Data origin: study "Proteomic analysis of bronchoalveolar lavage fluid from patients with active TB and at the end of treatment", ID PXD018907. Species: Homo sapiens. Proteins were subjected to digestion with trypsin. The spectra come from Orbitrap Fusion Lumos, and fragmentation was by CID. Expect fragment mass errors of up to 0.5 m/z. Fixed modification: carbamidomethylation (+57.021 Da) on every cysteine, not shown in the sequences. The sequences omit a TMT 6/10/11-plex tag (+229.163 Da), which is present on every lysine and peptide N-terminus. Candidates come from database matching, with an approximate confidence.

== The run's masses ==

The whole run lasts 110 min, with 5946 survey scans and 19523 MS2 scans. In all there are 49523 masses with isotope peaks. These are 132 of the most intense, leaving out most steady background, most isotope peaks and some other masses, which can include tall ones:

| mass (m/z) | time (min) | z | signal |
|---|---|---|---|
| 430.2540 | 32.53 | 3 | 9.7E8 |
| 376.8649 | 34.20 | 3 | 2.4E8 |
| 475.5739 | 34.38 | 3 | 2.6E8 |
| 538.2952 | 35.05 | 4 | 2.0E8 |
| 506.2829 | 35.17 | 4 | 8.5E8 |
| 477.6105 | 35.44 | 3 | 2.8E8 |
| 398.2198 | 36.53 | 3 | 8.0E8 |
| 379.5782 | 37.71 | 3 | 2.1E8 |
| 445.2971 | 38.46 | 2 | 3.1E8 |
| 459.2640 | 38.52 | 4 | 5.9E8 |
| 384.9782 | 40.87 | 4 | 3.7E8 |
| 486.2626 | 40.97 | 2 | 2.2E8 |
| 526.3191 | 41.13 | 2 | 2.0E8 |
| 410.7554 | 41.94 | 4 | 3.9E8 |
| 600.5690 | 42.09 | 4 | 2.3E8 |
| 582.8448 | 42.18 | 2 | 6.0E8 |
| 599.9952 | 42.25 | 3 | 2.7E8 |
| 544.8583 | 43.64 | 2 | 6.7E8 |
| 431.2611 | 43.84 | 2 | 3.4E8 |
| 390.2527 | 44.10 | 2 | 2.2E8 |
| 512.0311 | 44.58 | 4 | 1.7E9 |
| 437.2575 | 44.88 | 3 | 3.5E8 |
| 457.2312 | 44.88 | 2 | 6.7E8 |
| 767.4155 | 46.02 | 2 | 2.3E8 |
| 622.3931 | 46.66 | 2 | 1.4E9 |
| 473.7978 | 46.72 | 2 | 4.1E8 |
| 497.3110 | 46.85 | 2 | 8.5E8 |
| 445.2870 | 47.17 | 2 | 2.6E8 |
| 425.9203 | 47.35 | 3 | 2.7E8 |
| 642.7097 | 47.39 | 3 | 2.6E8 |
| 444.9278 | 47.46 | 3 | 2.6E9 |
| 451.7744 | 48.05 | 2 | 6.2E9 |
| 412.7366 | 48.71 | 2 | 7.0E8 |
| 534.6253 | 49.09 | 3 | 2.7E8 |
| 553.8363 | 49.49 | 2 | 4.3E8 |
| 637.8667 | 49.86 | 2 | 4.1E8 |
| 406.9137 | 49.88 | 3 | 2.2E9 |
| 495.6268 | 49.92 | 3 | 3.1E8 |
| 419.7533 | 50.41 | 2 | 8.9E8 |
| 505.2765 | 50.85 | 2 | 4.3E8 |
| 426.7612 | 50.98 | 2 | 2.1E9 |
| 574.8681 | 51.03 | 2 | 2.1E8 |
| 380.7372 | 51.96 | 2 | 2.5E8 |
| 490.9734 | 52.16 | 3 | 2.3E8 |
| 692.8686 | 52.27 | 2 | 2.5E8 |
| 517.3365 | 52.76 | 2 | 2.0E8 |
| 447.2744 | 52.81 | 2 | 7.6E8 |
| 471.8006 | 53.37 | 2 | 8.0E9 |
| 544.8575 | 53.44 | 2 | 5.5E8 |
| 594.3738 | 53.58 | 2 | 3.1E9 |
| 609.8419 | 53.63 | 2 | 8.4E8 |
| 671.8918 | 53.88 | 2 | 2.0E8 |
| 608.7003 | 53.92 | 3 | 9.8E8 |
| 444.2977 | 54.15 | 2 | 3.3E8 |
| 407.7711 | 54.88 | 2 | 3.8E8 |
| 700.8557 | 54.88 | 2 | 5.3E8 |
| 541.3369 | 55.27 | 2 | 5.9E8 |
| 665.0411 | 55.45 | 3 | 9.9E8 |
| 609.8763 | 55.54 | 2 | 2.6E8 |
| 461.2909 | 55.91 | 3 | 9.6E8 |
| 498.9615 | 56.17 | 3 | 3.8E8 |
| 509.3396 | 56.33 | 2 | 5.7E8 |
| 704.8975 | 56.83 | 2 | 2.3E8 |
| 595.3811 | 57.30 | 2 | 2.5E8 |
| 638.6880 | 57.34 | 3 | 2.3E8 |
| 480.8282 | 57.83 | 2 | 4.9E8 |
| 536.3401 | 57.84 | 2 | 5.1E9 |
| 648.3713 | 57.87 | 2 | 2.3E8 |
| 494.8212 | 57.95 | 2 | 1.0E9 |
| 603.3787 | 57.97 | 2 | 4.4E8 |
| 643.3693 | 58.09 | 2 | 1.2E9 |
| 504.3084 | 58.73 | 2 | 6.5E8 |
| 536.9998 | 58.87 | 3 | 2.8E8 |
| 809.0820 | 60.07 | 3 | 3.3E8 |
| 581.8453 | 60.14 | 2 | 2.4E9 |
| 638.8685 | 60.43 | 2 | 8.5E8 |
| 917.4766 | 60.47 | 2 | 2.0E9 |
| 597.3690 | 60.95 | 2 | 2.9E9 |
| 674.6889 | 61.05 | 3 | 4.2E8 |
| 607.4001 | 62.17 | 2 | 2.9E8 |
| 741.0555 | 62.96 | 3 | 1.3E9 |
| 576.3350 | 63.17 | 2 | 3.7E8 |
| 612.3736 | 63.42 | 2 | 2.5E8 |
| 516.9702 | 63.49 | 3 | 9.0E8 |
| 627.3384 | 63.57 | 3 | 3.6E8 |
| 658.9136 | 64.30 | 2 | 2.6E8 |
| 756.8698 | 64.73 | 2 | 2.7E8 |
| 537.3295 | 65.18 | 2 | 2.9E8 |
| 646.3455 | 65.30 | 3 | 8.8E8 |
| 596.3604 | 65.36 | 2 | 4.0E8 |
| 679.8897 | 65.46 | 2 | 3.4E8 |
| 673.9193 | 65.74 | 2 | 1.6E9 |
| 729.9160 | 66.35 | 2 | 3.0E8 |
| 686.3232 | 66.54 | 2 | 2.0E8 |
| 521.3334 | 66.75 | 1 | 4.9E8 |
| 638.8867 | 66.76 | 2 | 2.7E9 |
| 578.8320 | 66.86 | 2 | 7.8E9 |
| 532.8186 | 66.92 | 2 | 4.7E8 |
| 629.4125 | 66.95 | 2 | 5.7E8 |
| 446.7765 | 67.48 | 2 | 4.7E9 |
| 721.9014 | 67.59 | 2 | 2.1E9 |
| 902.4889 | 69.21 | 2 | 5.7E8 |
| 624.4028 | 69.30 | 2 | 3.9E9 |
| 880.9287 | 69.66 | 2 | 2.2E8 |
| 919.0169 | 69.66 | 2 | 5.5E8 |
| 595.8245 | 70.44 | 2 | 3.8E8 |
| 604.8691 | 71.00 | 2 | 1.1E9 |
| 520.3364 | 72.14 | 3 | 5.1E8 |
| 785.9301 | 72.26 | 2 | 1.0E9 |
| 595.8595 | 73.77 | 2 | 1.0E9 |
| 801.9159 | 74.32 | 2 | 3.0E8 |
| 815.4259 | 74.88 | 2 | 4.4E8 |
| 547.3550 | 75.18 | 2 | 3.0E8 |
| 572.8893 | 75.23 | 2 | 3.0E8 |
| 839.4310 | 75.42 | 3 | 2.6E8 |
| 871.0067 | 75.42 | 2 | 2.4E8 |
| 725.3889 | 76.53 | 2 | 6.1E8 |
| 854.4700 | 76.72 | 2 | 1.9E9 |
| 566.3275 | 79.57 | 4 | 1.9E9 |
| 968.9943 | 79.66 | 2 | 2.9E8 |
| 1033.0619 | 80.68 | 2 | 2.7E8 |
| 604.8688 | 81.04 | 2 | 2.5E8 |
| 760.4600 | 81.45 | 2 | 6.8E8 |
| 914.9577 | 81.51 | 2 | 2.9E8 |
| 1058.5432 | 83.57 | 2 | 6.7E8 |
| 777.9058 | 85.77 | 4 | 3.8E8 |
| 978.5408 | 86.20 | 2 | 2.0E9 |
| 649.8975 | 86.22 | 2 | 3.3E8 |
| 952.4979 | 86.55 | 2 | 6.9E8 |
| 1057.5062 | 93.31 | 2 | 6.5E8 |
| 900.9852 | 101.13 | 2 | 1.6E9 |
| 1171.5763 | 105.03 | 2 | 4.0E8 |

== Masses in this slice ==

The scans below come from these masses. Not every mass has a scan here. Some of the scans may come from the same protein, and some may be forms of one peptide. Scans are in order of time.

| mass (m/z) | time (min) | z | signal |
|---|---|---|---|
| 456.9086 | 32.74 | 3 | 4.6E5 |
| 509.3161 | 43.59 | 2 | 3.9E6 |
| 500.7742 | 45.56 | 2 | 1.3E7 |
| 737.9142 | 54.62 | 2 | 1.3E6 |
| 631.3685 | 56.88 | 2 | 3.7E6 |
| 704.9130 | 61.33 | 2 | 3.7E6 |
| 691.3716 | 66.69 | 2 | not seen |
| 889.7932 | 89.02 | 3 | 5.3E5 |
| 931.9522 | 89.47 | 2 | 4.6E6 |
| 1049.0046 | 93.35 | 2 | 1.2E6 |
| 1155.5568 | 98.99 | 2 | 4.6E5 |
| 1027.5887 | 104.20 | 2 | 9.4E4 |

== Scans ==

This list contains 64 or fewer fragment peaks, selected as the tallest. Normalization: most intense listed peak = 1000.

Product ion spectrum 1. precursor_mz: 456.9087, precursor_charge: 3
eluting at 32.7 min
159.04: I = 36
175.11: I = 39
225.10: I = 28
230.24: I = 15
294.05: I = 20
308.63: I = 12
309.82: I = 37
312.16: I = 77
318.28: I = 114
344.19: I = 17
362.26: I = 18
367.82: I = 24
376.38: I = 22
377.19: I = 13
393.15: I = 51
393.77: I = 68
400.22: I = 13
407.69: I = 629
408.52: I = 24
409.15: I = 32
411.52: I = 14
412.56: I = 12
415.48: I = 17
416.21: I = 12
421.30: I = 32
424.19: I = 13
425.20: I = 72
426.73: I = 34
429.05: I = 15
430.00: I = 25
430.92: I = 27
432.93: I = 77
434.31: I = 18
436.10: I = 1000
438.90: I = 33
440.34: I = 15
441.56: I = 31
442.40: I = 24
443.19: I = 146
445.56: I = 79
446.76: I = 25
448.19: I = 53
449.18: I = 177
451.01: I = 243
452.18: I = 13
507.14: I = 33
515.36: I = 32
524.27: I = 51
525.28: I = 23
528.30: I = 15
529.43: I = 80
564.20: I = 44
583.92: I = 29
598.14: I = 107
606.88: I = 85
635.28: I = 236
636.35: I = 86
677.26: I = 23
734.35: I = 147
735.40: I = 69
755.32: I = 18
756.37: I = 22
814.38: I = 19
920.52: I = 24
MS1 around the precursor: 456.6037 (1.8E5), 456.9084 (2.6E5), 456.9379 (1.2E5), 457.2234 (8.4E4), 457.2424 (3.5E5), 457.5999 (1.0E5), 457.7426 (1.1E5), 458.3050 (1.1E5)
Sequence: NYQVWHHR
Confidence: 0.99
Assigned peaks: imm. W at 159.04 | y1 at 175.11 | y3^2+ at 225.10 | y2 at 312.16 | y4^2+ at 318.28 | b1 at 344.19 | y3 at 449.18 | parent-H2O^3+ at 451.01 | b2 at 507.14 | b6^2+ at 529.43 | b7^2+ at 598.14 | y4 or b3 at 635.28 | y5 or b4 at 734.35 | b5 at 920.52

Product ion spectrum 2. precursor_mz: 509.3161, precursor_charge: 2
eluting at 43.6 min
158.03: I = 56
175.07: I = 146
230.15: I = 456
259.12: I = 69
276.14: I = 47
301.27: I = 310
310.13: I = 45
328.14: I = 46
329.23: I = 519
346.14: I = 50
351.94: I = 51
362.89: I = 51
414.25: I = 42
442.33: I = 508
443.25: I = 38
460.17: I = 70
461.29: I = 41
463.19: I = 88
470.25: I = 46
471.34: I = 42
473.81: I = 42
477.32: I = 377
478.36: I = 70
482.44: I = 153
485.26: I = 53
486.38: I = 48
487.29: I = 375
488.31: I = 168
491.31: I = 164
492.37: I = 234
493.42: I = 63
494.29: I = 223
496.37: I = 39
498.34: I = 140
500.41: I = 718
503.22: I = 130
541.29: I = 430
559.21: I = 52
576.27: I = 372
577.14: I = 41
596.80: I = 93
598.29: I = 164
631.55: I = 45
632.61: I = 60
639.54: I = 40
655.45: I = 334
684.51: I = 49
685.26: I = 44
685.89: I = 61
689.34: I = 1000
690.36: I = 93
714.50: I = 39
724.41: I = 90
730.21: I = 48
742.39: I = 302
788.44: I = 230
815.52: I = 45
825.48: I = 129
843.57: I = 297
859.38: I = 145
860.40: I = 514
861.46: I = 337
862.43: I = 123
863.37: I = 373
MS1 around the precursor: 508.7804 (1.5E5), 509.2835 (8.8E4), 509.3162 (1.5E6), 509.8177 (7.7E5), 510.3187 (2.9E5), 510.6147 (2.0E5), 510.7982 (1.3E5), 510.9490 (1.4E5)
Sequence: VLVGGSTR
Confidence: 0.99
Assigned peaks: y1-NH3 at 158.03 | y1 at 175.07 | y2-NH3 at 259.12 | y2 at 276.14 | a1 at 301.27 | b1 at 329.23 | y3-NH3 at 346.14 | a2 at 414.25 | b2 at 442.33 | b2 isotope at 443.25 | y5-NH3 at 460.17 | y5 at 477.32 | y5 isotope at 478.36 | parent-H2O^2+ at 500.41 | b3 at 541.29 | y6-NH3 at 559.21 | y6 at 576.27 | y6 isotope at 577.14 | b4 at 598.29 | b5 at 655.45 | y7 at 689.34 | y7 isotope at 690.36 | b6-H2O at 724.41 | b6 at 742.39 | a7 at 815.52 | b7-H2O at 825.48 | b7 at 843.57

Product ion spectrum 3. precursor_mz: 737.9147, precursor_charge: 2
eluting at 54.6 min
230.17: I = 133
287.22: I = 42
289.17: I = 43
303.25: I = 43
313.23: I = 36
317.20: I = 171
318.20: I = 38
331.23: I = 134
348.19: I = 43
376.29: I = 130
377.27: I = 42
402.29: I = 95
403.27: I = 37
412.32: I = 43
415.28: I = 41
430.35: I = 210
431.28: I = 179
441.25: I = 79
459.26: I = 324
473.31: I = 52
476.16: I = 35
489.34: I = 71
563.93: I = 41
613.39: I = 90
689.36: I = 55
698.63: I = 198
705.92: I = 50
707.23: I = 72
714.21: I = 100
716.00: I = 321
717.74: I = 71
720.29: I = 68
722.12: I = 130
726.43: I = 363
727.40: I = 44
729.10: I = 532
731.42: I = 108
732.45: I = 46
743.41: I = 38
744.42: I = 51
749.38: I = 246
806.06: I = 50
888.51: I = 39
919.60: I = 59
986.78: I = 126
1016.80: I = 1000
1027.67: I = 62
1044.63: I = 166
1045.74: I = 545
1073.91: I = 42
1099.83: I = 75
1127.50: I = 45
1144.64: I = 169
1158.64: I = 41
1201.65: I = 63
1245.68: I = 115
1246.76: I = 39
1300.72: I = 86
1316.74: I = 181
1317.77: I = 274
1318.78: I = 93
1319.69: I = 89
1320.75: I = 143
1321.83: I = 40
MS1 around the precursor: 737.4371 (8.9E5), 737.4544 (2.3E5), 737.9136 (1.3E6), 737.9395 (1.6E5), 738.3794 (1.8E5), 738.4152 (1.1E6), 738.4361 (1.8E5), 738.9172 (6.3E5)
Sequence: TQPGLPYSQVR
Confidence: 0.99
Assigned peaks: a1 at 303.25 | b1 at 331.23 | y3 at 402.29 | b2-H2O at 441.25 | b2 at 459.26 | y4 at 489.34 | b4 at 613.39 | b5 at 726.43 | b5 isotope at 727.40 | parent-H2O^2+ at 729.10 | y6-H2O at 731.42 | y6 at 749.38 | y8 at 919.60 | y9 at 1016.80 | y10 at 1144.64 | b9 at 1201.65 | b10 at 1300.72

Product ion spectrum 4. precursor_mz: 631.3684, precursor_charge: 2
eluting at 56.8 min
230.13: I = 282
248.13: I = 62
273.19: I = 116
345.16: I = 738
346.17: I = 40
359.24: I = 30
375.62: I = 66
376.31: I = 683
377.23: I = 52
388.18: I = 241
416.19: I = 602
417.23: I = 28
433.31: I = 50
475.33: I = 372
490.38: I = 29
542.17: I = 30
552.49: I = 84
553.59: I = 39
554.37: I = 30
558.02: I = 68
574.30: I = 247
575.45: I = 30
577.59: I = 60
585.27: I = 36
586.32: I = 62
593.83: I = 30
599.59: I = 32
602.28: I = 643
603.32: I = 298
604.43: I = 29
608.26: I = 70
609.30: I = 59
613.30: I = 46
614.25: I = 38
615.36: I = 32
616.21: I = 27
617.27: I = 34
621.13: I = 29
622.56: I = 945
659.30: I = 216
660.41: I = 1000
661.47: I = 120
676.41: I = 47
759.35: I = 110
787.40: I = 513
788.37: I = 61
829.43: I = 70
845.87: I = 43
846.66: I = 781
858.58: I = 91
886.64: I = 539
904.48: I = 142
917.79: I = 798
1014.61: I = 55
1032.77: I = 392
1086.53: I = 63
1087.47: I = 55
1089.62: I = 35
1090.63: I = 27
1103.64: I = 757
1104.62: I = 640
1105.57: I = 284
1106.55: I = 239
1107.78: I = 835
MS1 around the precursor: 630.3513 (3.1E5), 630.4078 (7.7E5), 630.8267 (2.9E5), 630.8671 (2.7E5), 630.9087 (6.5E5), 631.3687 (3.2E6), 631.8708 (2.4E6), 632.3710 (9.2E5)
Sequence: DAWGQVK
Confidence: 0.98
Assigned peaks: b1 at 345.16 | y1-NH3 at 359.24 | y1 at 376.31 | y1 isotope at 377.23 | a2 at 388.18 | b2 at 416.19 | b2 isotope at 417.23 | y2 at 475.33 | a3 at 574.30 | y3-NH3 at 586.32 | b3 at 602.28 | parent-H2O^2+ at 622.56 | b4 at 659.30 | y4 at 660.41 | y4 isotope at 661.47 | a5 at 759.35 | b5 at 787.40 | b5 isotope at 788.37 | y5-NH3 at 829.43 | y5 at 846.66

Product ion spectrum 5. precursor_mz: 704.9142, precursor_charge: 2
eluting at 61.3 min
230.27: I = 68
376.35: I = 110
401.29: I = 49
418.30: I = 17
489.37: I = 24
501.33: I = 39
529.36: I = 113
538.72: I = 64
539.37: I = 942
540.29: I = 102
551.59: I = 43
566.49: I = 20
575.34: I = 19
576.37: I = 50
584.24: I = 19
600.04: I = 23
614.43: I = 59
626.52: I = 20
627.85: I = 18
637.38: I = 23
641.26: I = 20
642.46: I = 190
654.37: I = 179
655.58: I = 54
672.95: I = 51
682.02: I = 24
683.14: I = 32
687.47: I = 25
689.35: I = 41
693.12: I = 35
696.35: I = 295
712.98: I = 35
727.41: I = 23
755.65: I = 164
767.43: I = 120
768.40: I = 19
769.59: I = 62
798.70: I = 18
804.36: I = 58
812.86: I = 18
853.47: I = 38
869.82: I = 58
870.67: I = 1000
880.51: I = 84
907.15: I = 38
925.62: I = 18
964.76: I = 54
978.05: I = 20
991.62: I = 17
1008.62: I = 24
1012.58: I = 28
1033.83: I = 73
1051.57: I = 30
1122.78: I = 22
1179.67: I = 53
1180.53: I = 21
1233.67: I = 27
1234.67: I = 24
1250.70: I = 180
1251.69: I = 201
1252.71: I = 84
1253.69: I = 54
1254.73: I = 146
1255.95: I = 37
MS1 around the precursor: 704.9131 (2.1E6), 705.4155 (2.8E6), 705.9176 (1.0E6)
Sequence: GNQLIDYK
Confidence: 0.99
Assigned peaks: y1 at 376.35 | b2 at 401.29 | a3 at 501.33 | b3 at 529.36 | y2 at 539.37 | y2 isotope at 540.29 | a4 at 614.43 | y3-NH3 at 637.38 | b4 at 642.46 | y3 at 654.37 | b5 at 755.65 | y4 at 767.43 | y4 isotope at 768.40 | b6-NH3 at 853.47 | b6 at 870.67 | y5 at 880.51 | y6 at 1008.62 | y7 at 1122.78

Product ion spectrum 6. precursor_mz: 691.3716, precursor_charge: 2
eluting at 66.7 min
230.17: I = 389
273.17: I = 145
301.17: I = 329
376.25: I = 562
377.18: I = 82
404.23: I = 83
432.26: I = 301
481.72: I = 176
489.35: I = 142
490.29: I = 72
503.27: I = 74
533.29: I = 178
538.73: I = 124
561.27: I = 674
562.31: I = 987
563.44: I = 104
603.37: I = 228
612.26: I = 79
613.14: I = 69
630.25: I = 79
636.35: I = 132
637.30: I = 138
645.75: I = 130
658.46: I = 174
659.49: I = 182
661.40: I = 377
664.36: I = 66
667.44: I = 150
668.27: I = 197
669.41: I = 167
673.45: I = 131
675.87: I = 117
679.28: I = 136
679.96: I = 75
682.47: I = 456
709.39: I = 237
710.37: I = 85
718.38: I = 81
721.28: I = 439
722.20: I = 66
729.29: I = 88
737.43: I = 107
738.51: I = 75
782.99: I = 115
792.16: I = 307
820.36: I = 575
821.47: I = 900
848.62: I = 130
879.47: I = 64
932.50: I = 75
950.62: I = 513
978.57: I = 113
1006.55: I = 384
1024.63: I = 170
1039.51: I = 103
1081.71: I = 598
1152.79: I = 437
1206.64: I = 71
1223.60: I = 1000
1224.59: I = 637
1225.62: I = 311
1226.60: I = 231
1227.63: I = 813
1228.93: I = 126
Sequence: AMECVWK
Confidence: 0.99
Assigned peaks: a1 at 273.17 | b1 at 301.17 | y1 at 376.25 | y1 isotope at 377.18 | a2 at 404.23 | b2 at 432.26 | a3 at 533.29 | b3 at 561.27 | y2 at 562.31 | y2 isotope at 563.44 | y3 at 661.40 | parent-H2O^2+ at 682.47 | b4 at 721.28 | b4 isotope at 722.20 | b5 at 820.36 | y4 at 821.47 | y5-H2O at 932.50 | y5 at 950.62 | b6 at 1006.55 | y6 at 1081.71

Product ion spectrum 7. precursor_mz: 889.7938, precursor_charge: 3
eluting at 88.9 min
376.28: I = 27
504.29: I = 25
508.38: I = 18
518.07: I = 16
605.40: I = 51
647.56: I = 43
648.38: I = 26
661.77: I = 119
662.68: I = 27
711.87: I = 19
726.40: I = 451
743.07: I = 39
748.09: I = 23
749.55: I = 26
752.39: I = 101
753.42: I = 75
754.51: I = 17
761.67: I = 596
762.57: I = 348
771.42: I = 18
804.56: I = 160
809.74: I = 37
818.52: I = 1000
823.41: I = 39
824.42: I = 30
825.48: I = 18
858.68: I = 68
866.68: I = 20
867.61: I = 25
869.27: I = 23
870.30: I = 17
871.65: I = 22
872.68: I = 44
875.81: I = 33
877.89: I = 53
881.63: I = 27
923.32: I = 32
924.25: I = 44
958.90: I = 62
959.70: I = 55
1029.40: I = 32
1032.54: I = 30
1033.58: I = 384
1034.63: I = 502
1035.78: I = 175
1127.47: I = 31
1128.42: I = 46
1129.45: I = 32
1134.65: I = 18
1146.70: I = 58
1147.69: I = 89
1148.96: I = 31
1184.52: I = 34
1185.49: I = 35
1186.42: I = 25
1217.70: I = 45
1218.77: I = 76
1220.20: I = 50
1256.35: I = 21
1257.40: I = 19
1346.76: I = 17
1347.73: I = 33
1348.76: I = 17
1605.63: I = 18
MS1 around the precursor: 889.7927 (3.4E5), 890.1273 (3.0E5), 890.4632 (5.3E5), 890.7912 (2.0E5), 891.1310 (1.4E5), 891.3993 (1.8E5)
Sequence: GDTFSCMVGHEALPLAFTQK
Confidence: 0.99
Assigned peaks: y1 at 376.28 | y2 at 504.29 | y3 at 605.40 | b10^2+ at 661.77 | y4 at 752.39 | b12^2+ at 761.67 | y5 at 823.41 | y7 at 1033.58 | b8 at 1127.47 | y8 at 1146.70 | b9 at 1184.52 | y9 at 1217.70 | y10 at 1346.76

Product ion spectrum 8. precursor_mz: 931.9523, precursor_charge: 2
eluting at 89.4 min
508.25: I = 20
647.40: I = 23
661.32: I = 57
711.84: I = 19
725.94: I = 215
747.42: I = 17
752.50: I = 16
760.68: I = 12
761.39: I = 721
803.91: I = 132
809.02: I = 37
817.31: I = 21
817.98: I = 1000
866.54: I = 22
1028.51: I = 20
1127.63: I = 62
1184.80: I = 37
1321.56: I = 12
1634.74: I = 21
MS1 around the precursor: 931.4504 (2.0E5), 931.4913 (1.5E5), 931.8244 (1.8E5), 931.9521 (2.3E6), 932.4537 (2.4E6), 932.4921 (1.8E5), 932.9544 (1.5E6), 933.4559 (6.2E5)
Relative to scan 7, this peptide measures about 804.47 Da lighter. Recurring here: scan 7's b8, b9 and b12^2+.
Sequence: GDTFSCMVGHEALPL
Confidence: 0.99
Assigned peaks: b11^2+ at 725.94 | b12^2+ at 761.39 | b13-H2O^2+ at 809.02 | y8-H2O at 817.31 | b13^2+ at 817.98 | b14^2+ at 866.54 | b7 at 1028.51 | b8 at 1127.63 | b9 at 1184.80 | b10 at 1321.56 | b13 at 1634.74

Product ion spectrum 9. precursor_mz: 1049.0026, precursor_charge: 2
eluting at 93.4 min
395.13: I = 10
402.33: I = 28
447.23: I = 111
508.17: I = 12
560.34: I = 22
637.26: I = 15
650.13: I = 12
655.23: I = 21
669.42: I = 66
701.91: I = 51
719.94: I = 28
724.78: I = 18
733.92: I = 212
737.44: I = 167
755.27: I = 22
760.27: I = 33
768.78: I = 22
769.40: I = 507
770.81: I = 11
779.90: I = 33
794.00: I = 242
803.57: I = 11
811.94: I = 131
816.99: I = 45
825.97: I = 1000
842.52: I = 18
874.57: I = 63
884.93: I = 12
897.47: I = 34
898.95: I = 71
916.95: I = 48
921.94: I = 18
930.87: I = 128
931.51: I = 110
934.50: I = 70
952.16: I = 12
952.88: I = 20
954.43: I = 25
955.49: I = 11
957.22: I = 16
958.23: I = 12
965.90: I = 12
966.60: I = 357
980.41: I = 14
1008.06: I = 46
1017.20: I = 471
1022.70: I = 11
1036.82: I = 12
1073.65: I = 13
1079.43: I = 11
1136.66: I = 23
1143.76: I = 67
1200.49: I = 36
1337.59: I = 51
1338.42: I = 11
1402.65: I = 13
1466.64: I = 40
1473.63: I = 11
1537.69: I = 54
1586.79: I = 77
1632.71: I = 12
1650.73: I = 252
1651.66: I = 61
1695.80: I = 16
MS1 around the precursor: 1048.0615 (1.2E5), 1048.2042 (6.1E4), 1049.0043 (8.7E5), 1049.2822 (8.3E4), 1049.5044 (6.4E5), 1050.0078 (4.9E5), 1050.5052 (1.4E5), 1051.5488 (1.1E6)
Sequence: GDTFSCM(+15.99)VGHEALPLAF
Confidence: 0.99
Assigned peaks: b2 at 402.33 | y4 at 447.23 | y5 at 560.34 | b10^2+ at 669.42 | b11^2+ at 733.92 | b5 at 737.44 | b12^2+ at 769.40 | b13^2+ at 825.97 | b14^2+ at 874.57 | b15^2+ at 930.87 | y9 at 954.43 | y9 isotope at 955.49 | b16^2+ at 966.60 | b10 at 1337.59 | b10 isotope at 1338.42 | b11 at 1466.64 | b12 at 1537.69 | b13-H2O at 1632.71 | b13 at 1650.73 | b13 isotope at 1651.66

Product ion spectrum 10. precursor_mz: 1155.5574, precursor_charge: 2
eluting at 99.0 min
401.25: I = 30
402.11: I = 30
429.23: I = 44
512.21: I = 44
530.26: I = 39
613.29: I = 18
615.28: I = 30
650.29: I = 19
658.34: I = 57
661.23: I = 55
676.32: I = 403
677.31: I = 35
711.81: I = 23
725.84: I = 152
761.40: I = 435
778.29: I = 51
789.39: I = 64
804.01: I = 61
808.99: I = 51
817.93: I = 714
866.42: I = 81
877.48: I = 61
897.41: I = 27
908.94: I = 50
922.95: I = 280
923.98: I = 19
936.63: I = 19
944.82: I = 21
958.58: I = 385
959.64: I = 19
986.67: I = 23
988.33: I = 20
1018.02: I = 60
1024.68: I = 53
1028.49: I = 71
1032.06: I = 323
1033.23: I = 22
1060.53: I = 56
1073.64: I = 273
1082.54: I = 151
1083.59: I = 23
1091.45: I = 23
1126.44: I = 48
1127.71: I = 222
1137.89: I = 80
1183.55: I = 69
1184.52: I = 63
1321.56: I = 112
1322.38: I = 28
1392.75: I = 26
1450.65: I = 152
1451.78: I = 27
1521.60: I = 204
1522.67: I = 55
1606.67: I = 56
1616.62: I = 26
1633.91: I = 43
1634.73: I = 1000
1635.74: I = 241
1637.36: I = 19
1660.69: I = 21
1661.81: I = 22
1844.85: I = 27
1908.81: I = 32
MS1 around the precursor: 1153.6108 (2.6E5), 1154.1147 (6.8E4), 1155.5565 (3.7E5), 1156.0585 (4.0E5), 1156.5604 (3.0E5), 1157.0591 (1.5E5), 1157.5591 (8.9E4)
Against scan 7, the neutral mass is about 357.26 Da lighter. Recurring here: scan 7's b8, b9 and b12^2+. Shifted by that mass: scan 7's y7 to 676.32 (y6 here), y8 to 789.39 (y7 here).
Sequence: GDTFSCMVGHEALPLAFTQ
Confidence: 0.99
Assigned peaks: b2 at 402.11 | b4 at 650.29 | y6-H2O at 658.34 | b10^2+ at 661.23 | y6 at 676.32 | y6 isotope at 677.31 | b11^2+ at 725.84 | b12^2+ at 761.40 | y7 at 789.39 | b13^2+ at 817.93 | b14^2+ at 866.42 | b6 at 897.41 | b15^2+ at 922.95 | b16^2+ at 958.58 | b7 at 1028.49 | b17^2+ at 1032.06 | b18-H2O^2+ at 1073.64 | b18^2+ at 1082.54 | y10 at 1126.44 | b8 at 1127.71 | y11 at 1183.55 | b9 at 1184.52 | b10 at 1321.56 | b10 isotope at 1322.38 | b11 at 1450.65 | b11 isotope at 1451.78 | b12 at 1521.60 | b12 isotope at 1522.67 | a13 at 1606.67 | b13-H2O at 1616.62 | b13 at 1634.73 | b13 isotope at 1635.74 | y15 at 1660.69 | y15 isotope at 1661.81 | b15 at 1844.85 | y17 at 1908.81

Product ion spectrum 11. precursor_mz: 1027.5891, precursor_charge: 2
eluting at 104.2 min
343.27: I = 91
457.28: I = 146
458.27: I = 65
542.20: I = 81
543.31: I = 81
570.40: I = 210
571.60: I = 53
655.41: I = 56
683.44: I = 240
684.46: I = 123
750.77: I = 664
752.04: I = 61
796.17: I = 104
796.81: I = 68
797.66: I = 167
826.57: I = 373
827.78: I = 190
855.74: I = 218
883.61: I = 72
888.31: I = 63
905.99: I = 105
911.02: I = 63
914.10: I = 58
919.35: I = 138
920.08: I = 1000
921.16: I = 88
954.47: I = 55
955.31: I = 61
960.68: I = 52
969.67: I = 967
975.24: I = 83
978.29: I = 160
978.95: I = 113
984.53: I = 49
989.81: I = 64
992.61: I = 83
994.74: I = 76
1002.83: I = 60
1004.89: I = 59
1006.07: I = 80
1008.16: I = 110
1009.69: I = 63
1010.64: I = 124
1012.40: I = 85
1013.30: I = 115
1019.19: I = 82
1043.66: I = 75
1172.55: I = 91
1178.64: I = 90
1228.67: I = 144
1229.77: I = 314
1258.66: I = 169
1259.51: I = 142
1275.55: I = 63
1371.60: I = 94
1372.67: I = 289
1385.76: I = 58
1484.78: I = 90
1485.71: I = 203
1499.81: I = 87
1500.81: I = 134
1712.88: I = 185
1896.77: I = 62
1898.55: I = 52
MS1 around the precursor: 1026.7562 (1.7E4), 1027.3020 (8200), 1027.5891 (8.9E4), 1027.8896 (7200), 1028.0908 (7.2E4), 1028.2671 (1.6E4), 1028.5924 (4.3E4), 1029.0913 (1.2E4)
Sequence: INIILSETDRDPLQVV
Confidence: 0.99
Assigned peaks: b1 at 343.27 | b2 at 457.28 | y4 at 458.27 | b3 at 570.40 | b3 isotope at 571.60 | a4 at 655.41 | b4 at 683.44 | b4 isotope at 684.46 | b11^2+ at 750.77 | y7 at 826.57 | b6 at 883.61 | a7 at 984.53 | b7-H2O at 994.74 | b9 at 1228.67 | y11 at 1258.66 | y11 isotope at 1259.51 | y12 at 1371.60 | y13 at 1484.78 | b11 at 1499.81

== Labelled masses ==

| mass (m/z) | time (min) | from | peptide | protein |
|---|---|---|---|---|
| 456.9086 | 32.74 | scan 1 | NYQVWHHR | FNTA |
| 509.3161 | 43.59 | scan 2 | VLVGGSTR | HSPA8 (or a close relative) |
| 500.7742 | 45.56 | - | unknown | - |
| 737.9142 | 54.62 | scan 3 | TQPGLPYSQVR | NCF2 |
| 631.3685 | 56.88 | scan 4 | DAWGQVK | NCF2 |
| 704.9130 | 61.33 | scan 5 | GNQLIDYK | NCF2 |
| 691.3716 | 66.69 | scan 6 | AMECVWK | NCF2 |
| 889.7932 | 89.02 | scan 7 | GDTFSCMVGHEALPLAFTQK | IGHA1 |
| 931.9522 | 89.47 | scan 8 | GDTFSCMVGHEALPL | IGHA1 |
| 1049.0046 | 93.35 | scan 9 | GDTFSCM(+15.99)VGHEALPLAF | IGHA1 |
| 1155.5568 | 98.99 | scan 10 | GDTFSCMVGHEALPLAFTQ | IGHA1 |
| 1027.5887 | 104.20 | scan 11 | INIILSETDRDPLQVV | NIF3L1 |

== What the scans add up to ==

- Scans 3, 4, 5 and 6: 4 peptides of Neutrophil cytosol factor 2 (NCF2, P19878). These scans cover residues 103-110, 162-168, 366-376 and 412-418 of its 526 residues.
- Scans 7, 8, 9 and 10: 4 peptides of Immunoglobulin heavy constant alpha 1 (IGHA1, P01876). These scans cover residues 308-327 of its 398 residues.